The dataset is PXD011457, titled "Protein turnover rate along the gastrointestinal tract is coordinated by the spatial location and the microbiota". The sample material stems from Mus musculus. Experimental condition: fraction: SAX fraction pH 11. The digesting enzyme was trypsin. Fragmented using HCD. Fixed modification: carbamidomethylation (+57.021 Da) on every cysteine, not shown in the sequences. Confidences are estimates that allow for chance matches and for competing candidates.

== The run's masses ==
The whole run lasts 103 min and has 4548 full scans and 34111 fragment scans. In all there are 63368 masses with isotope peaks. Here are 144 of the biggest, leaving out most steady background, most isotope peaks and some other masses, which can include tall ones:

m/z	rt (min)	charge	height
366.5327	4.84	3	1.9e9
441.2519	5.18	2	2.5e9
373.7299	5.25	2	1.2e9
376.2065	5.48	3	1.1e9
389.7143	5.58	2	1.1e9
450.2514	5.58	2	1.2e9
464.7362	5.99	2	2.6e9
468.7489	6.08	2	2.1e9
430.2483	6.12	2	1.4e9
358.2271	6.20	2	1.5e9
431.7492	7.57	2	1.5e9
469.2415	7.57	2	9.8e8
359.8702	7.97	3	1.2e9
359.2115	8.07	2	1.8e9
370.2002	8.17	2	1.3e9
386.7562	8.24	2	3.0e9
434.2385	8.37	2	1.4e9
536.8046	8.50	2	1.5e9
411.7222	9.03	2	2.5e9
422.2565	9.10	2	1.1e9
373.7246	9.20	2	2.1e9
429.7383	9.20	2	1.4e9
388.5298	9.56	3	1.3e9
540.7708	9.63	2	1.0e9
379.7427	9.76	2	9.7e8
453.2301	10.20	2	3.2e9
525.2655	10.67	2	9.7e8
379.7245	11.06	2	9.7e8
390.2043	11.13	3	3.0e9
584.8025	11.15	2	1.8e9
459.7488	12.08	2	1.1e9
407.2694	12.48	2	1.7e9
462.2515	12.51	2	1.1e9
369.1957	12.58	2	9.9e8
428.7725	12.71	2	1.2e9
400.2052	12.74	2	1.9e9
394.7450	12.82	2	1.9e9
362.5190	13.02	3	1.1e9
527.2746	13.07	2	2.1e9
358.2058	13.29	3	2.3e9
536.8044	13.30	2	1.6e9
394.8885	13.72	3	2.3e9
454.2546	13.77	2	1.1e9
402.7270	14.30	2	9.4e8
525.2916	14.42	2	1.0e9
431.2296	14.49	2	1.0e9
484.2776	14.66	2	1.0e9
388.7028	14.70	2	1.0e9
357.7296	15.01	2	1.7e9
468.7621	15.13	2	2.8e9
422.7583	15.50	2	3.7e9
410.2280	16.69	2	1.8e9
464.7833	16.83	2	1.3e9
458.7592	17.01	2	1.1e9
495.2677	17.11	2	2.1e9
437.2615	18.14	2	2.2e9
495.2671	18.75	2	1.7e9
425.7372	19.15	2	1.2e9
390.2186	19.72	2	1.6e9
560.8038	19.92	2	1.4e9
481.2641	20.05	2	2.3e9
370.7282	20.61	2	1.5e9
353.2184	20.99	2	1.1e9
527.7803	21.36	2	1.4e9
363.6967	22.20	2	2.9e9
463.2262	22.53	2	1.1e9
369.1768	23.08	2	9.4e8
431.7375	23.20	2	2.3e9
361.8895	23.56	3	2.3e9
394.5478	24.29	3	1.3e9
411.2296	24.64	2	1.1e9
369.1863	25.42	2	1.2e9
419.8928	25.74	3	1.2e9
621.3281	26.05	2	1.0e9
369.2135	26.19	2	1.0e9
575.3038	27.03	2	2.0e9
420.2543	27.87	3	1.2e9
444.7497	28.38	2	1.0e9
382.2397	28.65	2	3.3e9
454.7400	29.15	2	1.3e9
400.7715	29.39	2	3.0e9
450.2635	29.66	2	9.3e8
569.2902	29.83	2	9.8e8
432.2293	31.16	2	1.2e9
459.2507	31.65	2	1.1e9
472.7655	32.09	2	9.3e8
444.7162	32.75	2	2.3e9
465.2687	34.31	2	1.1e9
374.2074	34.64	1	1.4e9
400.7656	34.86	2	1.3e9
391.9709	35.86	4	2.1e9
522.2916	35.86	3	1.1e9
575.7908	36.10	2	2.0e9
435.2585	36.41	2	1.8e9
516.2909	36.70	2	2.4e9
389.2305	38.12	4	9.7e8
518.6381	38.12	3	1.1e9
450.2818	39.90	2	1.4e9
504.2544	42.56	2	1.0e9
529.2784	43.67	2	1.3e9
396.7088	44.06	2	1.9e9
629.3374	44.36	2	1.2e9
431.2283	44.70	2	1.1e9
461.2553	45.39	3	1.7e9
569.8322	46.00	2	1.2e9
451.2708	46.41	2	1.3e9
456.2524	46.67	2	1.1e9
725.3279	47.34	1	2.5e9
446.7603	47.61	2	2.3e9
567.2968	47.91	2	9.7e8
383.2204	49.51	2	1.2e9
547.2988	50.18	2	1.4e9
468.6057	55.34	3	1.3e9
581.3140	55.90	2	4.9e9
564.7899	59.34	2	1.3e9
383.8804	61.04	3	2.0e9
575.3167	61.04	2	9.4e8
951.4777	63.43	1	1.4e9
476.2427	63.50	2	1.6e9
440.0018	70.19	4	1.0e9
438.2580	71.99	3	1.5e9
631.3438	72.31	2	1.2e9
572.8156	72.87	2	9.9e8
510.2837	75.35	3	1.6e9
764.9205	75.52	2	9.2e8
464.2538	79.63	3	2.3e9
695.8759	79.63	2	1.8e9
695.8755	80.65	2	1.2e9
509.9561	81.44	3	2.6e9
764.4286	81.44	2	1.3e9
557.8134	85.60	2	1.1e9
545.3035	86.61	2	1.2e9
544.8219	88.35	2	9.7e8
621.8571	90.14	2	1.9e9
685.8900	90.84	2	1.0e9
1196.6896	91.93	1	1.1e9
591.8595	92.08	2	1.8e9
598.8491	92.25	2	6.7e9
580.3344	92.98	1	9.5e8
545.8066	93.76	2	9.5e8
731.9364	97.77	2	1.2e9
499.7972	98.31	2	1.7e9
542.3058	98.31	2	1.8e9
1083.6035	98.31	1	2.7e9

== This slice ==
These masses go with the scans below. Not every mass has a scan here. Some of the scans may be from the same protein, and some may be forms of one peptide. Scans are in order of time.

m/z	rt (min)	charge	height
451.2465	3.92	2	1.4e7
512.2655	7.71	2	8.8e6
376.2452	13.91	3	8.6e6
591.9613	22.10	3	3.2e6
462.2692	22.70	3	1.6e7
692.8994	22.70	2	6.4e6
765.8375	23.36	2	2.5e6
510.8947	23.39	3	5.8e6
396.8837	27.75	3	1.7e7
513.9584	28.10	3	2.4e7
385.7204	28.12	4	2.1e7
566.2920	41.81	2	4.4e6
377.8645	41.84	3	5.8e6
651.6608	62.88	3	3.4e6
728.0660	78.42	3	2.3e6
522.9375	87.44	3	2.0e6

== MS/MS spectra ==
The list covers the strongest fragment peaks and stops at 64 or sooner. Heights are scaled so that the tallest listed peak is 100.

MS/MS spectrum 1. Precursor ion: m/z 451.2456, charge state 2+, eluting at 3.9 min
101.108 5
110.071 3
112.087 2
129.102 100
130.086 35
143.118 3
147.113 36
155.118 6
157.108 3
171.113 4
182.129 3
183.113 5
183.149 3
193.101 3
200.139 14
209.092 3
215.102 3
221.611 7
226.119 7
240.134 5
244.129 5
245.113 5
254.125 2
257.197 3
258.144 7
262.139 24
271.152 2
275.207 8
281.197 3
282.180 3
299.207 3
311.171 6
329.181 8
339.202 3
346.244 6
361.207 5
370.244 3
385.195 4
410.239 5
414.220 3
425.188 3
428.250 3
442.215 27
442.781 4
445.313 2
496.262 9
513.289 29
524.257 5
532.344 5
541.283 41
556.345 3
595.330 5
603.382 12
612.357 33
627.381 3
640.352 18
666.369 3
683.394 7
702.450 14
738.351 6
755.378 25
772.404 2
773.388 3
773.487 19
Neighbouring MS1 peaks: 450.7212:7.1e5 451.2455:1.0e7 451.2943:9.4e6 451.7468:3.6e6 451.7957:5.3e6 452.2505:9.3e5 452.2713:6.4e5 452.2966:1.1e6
Peak assignments: 147.113 [y_1]; 262.139 [y_2]; 361.207 [y_3]; 271.152 [b_2]; 385.195 [b_3]; 442.215 [b_4]; 221.611 [b_4++]; 541.283 [b_5]; 640.352 [b_6]; 755.378 [b_7]; 129.102 [y_1-H2O]; 130.086 [y_1-NH3]; 244.129 [y_2-H2O]; 245.113 [y_2-NH3]; 254.125 [b_2-NH3]; 425.188 [b_4-NH3]; 524.257 [b_5-NH3]; 738.351 [b_7-NH3]; 414.220 [a_4]; 513.289 [a_5]; 612.357 [a_6]; 101.108 [Imm-K]; 112.087 [Imm-R-NH3]
Peptide: RNNGVVDK
Match probability: 99%
Source protein: Bifunctional purine biosynthesis protein ATIC (Atic, Q9CWJ9)

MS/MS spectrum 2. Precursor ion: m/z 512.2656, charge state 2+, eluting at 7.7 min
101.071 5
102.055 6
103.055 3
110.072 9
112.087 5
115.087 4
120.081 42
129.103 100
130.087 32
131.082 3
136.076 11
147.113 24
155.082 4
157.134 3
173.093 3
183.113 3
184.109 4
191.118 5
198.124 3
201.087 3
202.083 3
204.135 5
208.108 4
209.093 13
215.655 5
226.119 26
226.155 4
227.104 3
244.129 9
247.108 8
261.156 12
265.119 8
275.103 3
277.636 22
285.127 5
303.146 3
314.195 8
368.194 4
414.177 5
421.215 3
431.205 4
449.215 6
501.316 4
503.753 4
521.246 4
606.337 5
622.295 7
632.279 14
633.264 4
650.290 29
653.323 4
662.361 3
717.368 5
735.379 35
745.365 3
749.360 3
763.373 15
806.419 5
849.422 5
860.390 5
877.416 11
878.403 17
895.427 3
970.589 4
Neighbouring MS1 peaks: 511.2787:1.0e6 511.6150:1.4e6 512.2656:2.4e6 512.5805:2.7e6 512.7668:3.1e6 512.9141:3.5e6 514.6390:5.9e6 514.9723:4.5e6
Peak assignments: 147.113 [y_1]; 261.156 [y_2]; 449.215 [b_3]; 650.290 [b_5]; 763.373 [b_6]; 877.416 [b_7]; 129.103 [y_1-H2O]; 130.087 [y_1-NH3]; 244.129 [y_2-NH3]; 275.103 [b_2-H2O]; 431.205 [b_3-H2O]; 632.279 [b_5-H2O]; 633.264 [b_5-NH3]; 745.365 [b_6-H2O]; 860.390 [b_7-NH3]; 102.055 [a_1]; 265.119 [a_2]; 421.215 [a_3]; 622.295 [a_5]; 735.379 [a_6]; 849.422 [a_7]; 503.753 [precursor-NH3++]; 521.246 [internal YRSN]; 112.087 [Imm-R-NH3]; 136.076 [Imm-Y]
Peptide: EYRSNLNK
Match probability: 98%
Source protein: PSME3-interacting protein (Psme3ip1, Q91WE2)

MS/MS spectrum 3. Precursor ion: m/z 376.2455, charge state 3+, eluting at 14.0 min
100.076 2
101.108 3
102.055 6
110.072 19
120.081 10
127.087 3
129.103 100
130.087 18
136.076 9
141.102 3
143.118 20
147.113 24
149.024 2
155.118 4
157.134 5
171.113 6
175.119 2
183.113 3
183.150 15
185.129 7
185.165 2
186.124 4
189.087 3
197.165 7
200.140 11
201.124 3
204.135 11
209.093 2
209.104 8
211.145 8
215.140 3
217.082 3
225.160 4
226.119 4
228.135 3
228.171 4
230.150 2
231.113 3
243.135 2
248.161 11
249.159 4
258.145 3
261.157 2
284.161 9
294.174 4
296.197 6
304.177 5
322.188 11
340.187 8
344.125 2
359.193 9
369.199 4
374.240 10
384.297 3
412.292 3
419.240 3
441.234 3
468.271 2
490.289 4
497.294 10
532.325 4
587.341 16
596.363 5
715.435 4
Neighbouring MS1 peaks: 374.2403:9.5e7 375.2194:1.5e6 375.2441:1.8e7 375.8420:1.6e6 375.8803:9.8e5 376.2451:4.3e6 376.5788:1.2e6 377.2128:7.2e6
Peak assignments: 147.113 [y_1]; 248.161 [y_2]; 490.289 [y_4]; 587.341 [y_5]; 294.174 [y_5++]; 715.435 [y_6]; 412.292 [b_4]; 129.103 [y_1-H2O]; 130.087 [y_1-NH3]; 230.150 [y_2-H2O]; 359.193 [y_3-H2O]; 225.160 [b_2-NH3]; 296.197 [b_3-NH3]; 101.108 [a_1]; 384.297 [a_4]; 340.187 [internal PIE]; 441.234 [internal PIET]; 102.055 [Imm-E]
Peptide: KLAVKPIETK
Match probability: 99%
Source protein: PSME3-interacting protein (Psme3ip1, Q91WE2)

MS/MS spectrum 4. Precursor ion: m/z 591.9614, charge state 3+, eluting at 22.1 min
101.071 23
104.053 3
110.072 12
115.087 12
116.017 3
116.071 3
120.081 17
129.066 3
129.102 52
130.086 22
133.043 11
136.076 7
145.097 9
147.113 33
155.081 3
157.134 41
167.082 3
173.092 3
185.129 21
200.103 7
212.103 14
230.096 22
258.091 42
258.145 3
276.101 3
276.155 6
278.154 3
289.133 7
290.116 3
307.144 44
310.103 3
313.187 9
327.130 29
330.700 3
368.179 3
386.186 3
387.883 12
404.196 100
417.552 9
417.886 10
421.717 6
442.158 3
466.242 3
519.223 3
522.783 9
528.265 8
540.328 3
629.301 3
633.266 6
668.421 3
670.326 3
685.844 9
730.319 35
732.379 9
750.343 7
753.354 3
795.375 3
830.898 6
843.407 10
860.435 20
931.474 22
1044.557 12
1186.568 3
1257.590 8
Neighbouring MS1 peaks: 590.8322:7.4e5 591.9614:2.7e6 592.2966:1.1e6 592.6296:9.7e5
Peak assignments: 147.113 [y_1]; 307.144 [y_2]; 404.196 [y_3]; 519.223 [y_4]; 633.266 [y_5]; 730.319 [y_6]; 795.375 [y_13++]; 830.898 [y_14++]; 185.129 [b_2]; 313.187 [b_3]; 540.328 [b_5]; 668.421 [b_6]; 1044.557 [b_9]; 522.783 [b_9++]; 685.844 [b_12++]; 129.102 [y_1-H2O]; 130.086 [y_1-NH3]; 289.133 [y_2-H2O]; 290.116 [y_2-NH3]; 386.186 [y_3-H2O]; 157.134 [a_2]; 200.103 [internal AQ]; 212.103 [internal PN]; 230.096 [internal PC-CO]; 258.091 [internal PC]; 327.130 [internal NDP]; 442.158 [internal DPND]; 101.071 [Imm-Q]; 120.081 [Imm-F]; 133.043 [Imm-C(cam)]
Peptide: LAQARKFNDPNDPCK
Match probability: 99%
Source protein: ATP-dependent RNA helicase SUPV3L1, mitochondrial (Supv3l1, Q80YD1)

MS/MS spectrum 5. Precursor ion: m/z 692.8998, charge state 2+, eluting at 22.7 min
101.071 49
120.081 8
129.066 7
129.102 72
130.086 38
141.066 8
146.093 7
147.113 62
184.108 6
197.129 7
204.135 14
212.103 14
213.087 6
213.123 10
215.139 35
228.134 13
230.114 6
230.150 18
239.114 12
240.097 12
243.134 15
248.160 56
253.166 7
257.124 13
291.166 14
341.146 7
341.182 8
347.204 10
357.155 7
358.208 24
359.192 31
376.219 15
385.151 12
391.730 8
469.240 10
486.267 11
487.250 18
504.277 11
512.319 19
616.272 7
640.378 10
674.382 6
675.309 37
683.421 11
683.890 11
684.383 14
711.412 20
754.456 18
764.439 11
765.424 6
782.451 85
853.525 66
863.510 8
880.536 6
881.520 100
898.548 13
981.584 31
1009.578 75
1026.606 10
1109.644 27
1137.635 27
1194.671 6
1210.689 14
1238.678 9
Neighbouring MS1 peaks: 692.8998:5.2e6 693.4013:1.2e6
Peak assignments: 147.113 [y_1]; 248.160 [y_2]; 376.219 [y_3]; 504.277 [y_4]; 674.382 [y_6]; 243.134 [b_2]; 512.319 [b_4]; 640.378 [b_5]; 711.412 [b_6]; 782.451 [b_7]; 391.730 [b_7++]; 881.520 [b_8]; 1009.578 [b_9]; 1137.635 [b_10]; 1238.678 [b_11]; 129.102 [y_1-H2O]; 130.086 [y_1-NH3]; 230.150 [y_2-H2O]; 358.208 [y_3-H2O]; 359.192 [y_3-NH3]; 486.267 [y_4-H2O]; 487.250 [y_4-NH3]; 347.204 [b_6-H2O++]; 764.439 [b_7-H2O]; 765.424 [b_7-NH3]; 863.510 [b_8-H2O]; 215.139 [a_2]; 683.421 [a_6]; 754.456 [a_7]; 853.525 [a_8]; 981.584 [a_9]; 1109.644 [a_10]; 1210.689 [a_11]; 683.890 [precursor-H2O++]; 684.383 [precursor-NH3++]; 212.103 [internal QT-H2O]; 228.134 [internal VQ]; 230.114 [internal QT]; 257.124 [internal QQ]; 101.071 [Imm-Q]
Peptide: EIIRQAAVQQTK
Match probability: 99%
Source protein: Nuclear factor NF-kappa-B p105 subunit (Nfkb1, P25799)

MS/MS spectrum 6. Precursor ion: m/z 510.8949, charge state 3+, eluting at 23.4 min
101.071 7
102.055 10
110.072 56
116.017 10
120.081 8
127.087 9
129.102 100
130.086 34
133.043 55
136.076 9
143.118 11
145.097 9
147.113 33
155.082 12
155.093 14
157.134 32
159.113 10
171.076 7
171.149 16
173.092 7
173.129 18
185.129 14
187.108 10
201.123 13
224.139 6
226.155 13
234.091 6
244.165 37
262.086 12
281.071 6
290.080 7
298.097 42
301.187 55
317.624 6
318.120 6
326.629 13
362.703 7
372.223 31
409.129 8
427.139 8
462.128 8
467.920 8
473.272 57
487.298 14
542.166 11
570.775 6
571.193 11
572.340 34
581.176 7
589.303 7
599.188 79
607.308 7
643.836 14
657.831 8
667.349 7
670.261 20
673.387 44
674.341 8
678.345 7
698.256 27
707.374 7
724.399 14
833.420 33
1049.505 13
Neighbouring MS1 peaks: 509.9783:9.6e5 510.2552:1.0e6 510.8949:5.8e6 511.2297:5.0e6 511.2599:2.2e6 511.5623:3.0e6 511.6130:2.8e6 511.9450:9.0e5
Peak assignments: 147.113 [y_1]; 244.165 [y_2]; 301.187 [y_3]; 372.223 [y_4]; 473.272 [y_5]; 572.340 [y_6]; 673.387 [y_7]; 833.420 [y_8]; 298.097 [b_2]; 427.139 [b_3]; 542.166 [b_4]; 599.188 [b_5]; 698.256 [b_6]; 129.102 [y_1-H2O]; 130.086 [y_1-NH3]; 226.155 [y_2-H2O]; 409.129 [b_3-H2O]; 581.176 [b_5-H2O]; 571.193 [a_5]; 670.261 [a_6]; 127.087 [internal GP-CO]; 145.097 [internal TA-CO]; 155.082 [internal GP]; 173.092 [internal TA]; 173.129 [internal TV-CO]; 201.123 [internal TV]; 234.091 [internal CT-CO]; 262.086 [internal CT]; 290.080 [internal CE]; 462.128 [internal CEDG]; 102.055 [Imm-E]; 110.072 [Imm-H]; 133.043 [Imm-C(cam)]
Peptide: HCEDGVCTVTAGPK
Match probability: 99%
Source protein: Nuclear factor NF-kappa-B p105 subunit (Nfkb1, P25799)

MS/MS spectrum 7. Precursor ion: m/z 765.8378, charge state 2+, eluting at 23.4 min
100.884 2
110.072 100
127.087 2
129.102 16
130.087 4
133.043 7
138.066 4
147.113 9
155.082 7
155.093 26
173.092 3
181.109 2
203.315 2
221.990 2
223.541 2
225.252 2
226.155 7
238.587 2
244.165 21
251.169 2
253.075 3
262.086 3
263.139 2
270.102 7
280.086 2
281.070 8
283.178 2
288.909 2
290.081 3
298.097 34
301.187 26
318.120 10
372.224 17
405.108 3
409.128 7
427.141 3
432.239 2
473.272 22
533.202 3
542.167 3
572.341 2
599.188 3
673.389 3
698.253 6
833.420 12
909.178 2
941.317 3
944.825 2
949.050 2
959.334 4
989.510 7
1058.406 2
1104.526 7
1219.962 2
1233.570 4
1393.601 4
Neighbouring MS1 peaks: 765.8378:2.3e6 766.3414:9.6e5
The same neutral mass as scan 6, at another charge and at about the same time. Recurring here: that scan's y_1, y_2, y_3, y_4, y_5, y_6, y_7 and y_8.
Peak assignments: 147.113 [y_1]; 244.165 [y_2]; 301.187 [y_3]; 372.224 [y_4]; 473.272 [y_5]; 572.341 [y_6]; 673.389 [y_7]; 833.420 [y_8]; 989.510 [y_10]; 1104.526 [y_11]; 1233.570 [y_12]; 1393.601 [y_13]; 298.097 [b_2]; 427.141 [b_3]; 542.167 [b_4]; 599.188 [b_5]; 698.253 [b_6]; 959.334 [b_8]; 1058.406 [b_9]; 129.102 [y_1-H2O]; 130.087 [y_1-NH3]; 226.155 [y_2-H2O]; 283.178 [y_3-H2O]; 280.086 [b_2-H2O]; 409.128 [b_3-H2O]; 941.317 [b_8-H2O]; 270.102 [a_2]; 127.087 [internal GP-CO]; 155.082 [internal GP]; 173.092 [internal TA]; 262.086 [internal CT]; 290.081 [internal CE]; 405.108 [internal CED]; 110.072 [Imm-H]; 133.043 [Imm-C(cam)]
Peptide: HCEDGVCTVTAGPK
Match probability: 99%
Source protein: Nuclear factor NF-kappa-B p105 subunit (Nfkb1, P25799)

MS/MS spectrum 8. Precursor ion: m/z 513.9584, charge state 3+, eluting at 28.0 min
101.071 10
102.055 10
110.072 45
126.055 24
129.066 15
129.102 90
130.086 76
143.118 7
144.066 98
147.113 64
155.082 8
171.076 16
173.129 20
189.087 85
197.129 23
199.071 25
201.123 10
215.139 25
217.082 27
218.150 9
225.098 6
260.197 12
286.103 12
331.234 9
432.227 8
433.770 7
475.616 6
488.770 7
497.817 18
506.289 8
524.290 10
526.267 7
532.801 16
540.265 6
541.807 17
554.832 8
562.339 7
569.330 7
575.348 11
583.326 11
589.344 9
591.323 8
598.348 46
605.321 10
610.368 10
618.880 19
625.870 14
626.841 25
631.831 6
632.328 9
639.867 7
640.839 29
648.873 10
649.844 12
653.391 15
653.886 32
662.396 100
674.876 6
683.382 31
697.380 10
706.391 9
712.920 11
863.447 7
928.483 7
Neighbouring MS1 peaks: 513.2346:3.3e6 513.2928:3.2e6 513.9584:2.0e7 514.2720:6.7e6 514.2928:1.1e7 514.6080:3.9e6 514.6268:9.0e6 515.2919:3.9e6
Peak assignments: 147.113 [y_1]; 260.197 [y_2]; 331.234 [y_3]; 497.817 [y_8++]; 562.339 [y_9++]; 618.880 [y_10++]; 662.396 [y_11++]; 712.920 [y_12++]; 475.616 [y_12+++]; 217.082 [b_2]; 605.321 [b_10++]; 640.839 [b_11++]; 697.380 [b_12++]; 129.102 [y_1-H2O]; 130.086 [y_1-NH3]; 610.368 [y_10-NH3++]; 653.391 [y_11-H2O++]; 653.886 [y_11-NH3++]; 199.071 [b_2-H2O]; 286.103 [b_3-H2O]; 540.265 [b_9-NH3++]; 631.831 [b_11-H2O++]; 632.328 [b_11-NH3++]; 189.087 [a_2]; 173.129 [internal SL-CO]; 201.123 [internal SL]; 102.055 [Imm-E]; 110.072 [Imm-H]
Peptide: DTSLETRRHLALK
Match probability: 99%
Source protein: Bifunctional purine biosynthesis protein ATIC (Atic, Q9CWJ9)

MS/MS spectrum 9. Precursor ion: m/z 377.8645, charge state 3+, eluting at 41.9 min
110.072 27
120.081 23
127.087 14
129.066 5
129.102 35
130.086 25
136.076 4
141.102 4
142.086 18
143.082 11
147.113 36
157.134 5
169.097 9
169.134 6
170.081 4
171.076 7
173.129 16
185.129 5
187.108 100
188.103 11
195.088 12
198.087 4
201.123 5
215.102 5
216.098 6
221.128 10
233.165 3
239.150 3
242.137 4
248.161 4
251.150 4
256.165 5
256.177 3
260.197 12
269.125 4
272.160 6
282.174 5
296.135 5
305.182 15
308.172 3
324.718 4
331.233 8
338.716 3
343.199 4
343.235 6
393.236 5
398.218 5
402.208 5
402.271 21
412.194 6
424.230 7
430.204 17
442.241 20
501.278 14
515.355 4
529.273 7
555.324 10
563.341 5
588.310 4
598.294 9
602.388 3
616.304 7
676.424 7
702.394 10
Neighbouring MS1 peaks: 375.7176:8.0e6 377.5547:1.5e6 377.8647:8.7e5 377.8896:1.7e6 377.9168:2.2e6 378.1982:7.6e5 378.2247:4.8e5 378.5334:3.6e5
Peak assignments: 147.113 [y_1]; 248.161 [y_2]; 305.182 [y_3]; 442.241 [y_4]; 555.324 [y_5]; 702.394 [y_6]; 215.102 [b_2]; 129.102 [y_1-H2O]; 130.086 [y_1-NH3]; 424.230 [y_4-H2O]; 187.108 [a_2]; 188.103 [internal NT-CO]; 195.088 [internal HG]; 198.087 [internal NT-H2O]; 216.098 [internal NT]; 251.150 [internal IH]; 296.135 [internal HGT]; 308.172 [internal IHG]; 398.218 [internal FIH]; 110.072 [Imm-H]; 120.081 [Imm-F]
Peptide: DVNTFIHGTK
Match probability: 99%
Source protein: Angiogenin-4 (Ang4, Q3TMQ6)
Likely co-fragmented peptide: VRHIGLIPVK (3+, m/z 377.92): 256.177 [b_2]; 343.235 [y_3]; 393.236 [b_3]; 563.341 [b_5]; 676.424 [b_6]

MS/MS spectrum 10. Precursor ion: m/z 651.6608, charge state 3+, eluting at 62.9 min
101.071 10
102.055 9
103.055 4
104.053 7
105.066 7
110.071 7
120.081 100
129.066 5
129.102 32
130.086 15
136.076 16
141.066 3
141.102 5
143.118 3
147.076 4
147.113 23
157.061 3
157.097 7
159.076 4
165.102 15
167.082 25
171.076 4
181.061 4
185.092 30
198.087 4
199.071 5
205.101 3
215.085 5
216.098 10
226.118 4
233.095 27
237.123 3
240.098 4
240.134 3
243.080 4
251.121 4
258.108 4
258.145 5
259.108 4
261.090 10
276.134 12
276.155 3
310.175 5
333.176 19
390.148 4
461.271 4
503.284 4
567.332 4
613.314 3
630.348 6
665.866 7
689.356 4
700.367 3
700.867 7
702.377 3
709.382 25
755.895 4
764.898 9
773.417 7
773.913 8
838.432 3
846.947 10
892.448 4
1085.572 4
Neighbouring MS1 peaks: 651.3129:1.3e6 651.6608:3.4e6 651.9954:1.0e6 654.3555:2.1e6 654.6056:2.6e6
Peak assignments: 147.113 [y_1]; 276.155 [y_2]; 333.176 [y_3]; 461.271 [y_4]; 689.356 [y_6]; 630.348 [y_11++]; 665.866 [y_12++]; 709.382 [y_13++]; 773.417 [y_14++]; 846.947 [y_15++]; 261.090 [b_2]; 129.102 [y_1-H2O]; 130.086 [y_1-NH3]; 258.145 [y_2-H2O]; 700.867 [y_13-NH3++]; 764.898 [y_14-NH3++]; 838.432 [y_15-NH3++]; 243.080 [b_2-H2O]; 390.148 [b_3-H2O]; 102.055 [a_1]; 233.095 [a_2]; 129.066 [internal AG]; 141.066 [internal SA-H2O]; 159.076 [internal SA]; 198.087 [internal QS-H2O]; 216.098 [internal QS]; 276.134 [internal FQ]; 101.071 [Imm-Q]; 104.053 [Imm-M]; 120.081 [Imm-F]; 773.913 [y_14++ M+1]
Peptide: EMFQSAGIRMINNKGEK
Match probability: 99%
Source protein: CCA tRNA nucleotidyltransferase 1, mitochondrial (Trnt1, Q8K1J6)

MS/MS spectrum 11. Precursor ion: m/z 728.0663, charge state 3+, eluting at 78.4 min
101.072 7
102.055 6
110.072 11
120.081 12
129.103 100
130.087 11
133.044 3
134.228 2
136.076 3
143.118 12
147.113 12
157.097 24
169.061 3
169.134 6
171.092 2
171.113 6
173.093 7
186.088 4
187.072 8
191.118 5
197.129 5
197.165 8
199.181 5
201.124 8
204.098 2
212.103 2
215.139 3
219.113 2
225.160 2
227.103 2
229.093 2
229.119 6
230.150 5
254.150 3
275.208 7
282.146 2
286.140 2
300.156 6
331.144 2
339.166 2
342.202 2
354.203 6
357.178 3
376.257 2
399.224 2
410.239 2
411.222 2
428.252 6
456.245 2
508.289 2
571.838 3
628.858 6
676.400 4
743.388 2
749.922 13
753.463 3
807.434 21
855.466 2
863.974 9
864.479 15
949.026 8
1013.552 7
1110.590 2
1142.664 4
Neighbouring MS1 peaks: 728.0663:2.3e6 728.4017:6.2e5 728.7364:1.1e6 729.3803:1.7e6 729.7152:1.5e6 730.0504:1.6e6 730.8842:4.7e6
Peak assignments: 147.113 [y_1]; 275.208 [y_2]; 376.257 [y_3]; 676.400 [y_6]; 1142.664 [y_10]; 571.838 [y_10++]; 628.858 [y_11++]; 749.922 [y_13++]; 807.434 [y_14++]; 863.974 [y_15++]; 949.026 [y_17++]; 1013.552 [y_18++]; 157.097 [b_2]; 286.140 [b_3]; 456.245 [b_5]; 130.087 [y_1-NH3]; 230.150 [y_4-H2O++]; 855.466 [y_15-NH3++]; 129.103 [a_2]; 428.252 [a_5]; 143.118 [internal GL-CO]; 169.061 [internal EG-H2O]; 171.113 [internal GL]; 187.072 [internal EG]; 201.124 [internal VE-CO]; 212.103 [internal NP]; 229.119 [internal VE]; 282.146 [internal EGL-H2O]; 300.156 [internal EGL]; 339.166 [internal IEN-H2O]; 342.202 [internal LID]; 357.178 [internal IEN]; 399.224 [internal VEGL]; 101.072 [Imm-Q]; 102.055 [Imm-E]; 864.479 [y_15++ M+1]
Peptide: GVEGLIDIENPNRVAQTTKK
Match probability: 99%
Source protein: 28 kDa heat- and acid-stable phosphoprotein (Pdap1, Q3UHX2)

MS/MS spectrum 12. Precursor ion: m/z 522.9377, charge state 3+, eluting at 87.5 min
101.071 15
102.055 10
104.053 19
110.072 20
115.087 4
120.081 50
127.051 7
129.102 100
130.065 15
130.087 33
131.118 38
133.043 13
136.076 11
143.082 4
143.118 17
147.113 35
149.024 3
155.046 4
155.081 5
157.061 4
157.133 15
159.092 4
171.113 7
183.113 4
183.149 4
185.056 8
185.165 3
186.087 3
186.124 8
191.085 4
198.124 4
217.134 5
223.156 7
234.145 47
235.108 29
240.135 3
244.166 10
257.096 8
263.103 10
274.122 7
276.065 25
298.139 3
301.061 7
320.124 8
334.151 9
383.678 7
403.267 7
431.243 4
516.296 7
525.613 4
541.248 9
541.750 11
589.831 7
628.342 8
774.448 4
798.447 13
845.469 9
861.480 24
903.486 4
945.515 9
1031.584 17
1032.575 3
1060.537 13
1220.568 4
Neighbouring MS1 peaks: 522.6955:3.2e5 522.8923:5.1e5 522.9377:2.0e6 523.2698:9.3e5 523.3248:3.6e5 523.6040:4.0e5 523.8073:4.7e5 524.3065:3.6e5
Peak assignments: 147.113 [y_1]; 234.145 [y_2]; 774.448 [y_7]; 861.480 [y_8]; 431.243 [y_8++]; 1031.584 [y_10]; 516.296 [y_10++]; 589.831 [y_11++]; 274.122 [b_2]; 129.102 [y_1-H2O]; 130.087 [y_1-NH3]; 320.124 [internal DFG]; 120.081 [Imm-F]; 133.043 [Imm-C(cam)]
Peptide: LCDFGISGRLVDSK
Match probability: 99%
Source protein: Dual specificity mitogen-activated protein kinase kinase 7 (Map2k7, Q8CE90)

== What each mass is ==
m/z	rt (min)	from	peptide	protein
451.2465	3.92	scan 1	RNNGVVDK	Atic
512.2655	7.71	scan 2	EYRSNLNK	Psme3ip1
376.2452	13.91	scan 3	KLAVKPIETK	Psme3ip1
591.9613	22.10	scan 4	LAQARKFNDPNDPCK	Supv3l1
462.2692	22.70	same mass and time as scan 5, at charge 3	EIIRQAAVQQTK	Nfkb1
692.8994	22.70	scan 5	EIIRQAAVQQTK	Nfkb1
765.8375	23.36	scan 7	HCEDGVCTVTAGPK	Nfkb1
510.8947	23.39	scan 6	HCEDGVCTVTAGPK	Nfkb1
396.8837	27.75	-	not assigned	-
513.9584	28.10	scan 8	DTSLETRRHLALK	Atic
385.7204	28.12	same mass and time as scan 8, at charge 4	DTSLETRRHLALK	Atic
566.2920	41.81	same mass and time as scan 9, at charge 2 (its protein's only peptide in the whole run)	DVNTFIHGTK	Ang4 (rests on one peptide)
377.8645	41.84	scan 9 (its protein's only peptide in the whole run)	DVNTFIHGTK	Ang4 (rests on one peptide)
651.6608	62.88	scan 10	EMFQSAGIRMINNKGEK	Trnt1
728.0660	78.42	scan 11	GVEGLIDIENPNRVAQTTKK	Pdap1
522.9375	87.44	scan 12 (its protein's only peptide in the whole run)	LCDFGISGRLVDSK	Map2k7 (rests on one peptide)

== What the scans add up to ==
- Scans 1 and 8: 2 peptides of Bifunctional purine biosynthesis protein ATIC (Atic, Q9CWJ9). These scans cover residues 165-177 and 390-397 of its 592 residues.
- Scans 2 and 3: 2 peptides of PSME3-interacting protein (Psme3ip1, Q91WE2). These scans cover residues 114-121 and 134-143 of its 254 residues.
- Scans 5, 6 and 7: 2 peptides of Nuclear factor NF-kappa-B p105 subunit (Nfkb1, P25799). These scans cover residues 115-128 and 192-203 of its 971 residues.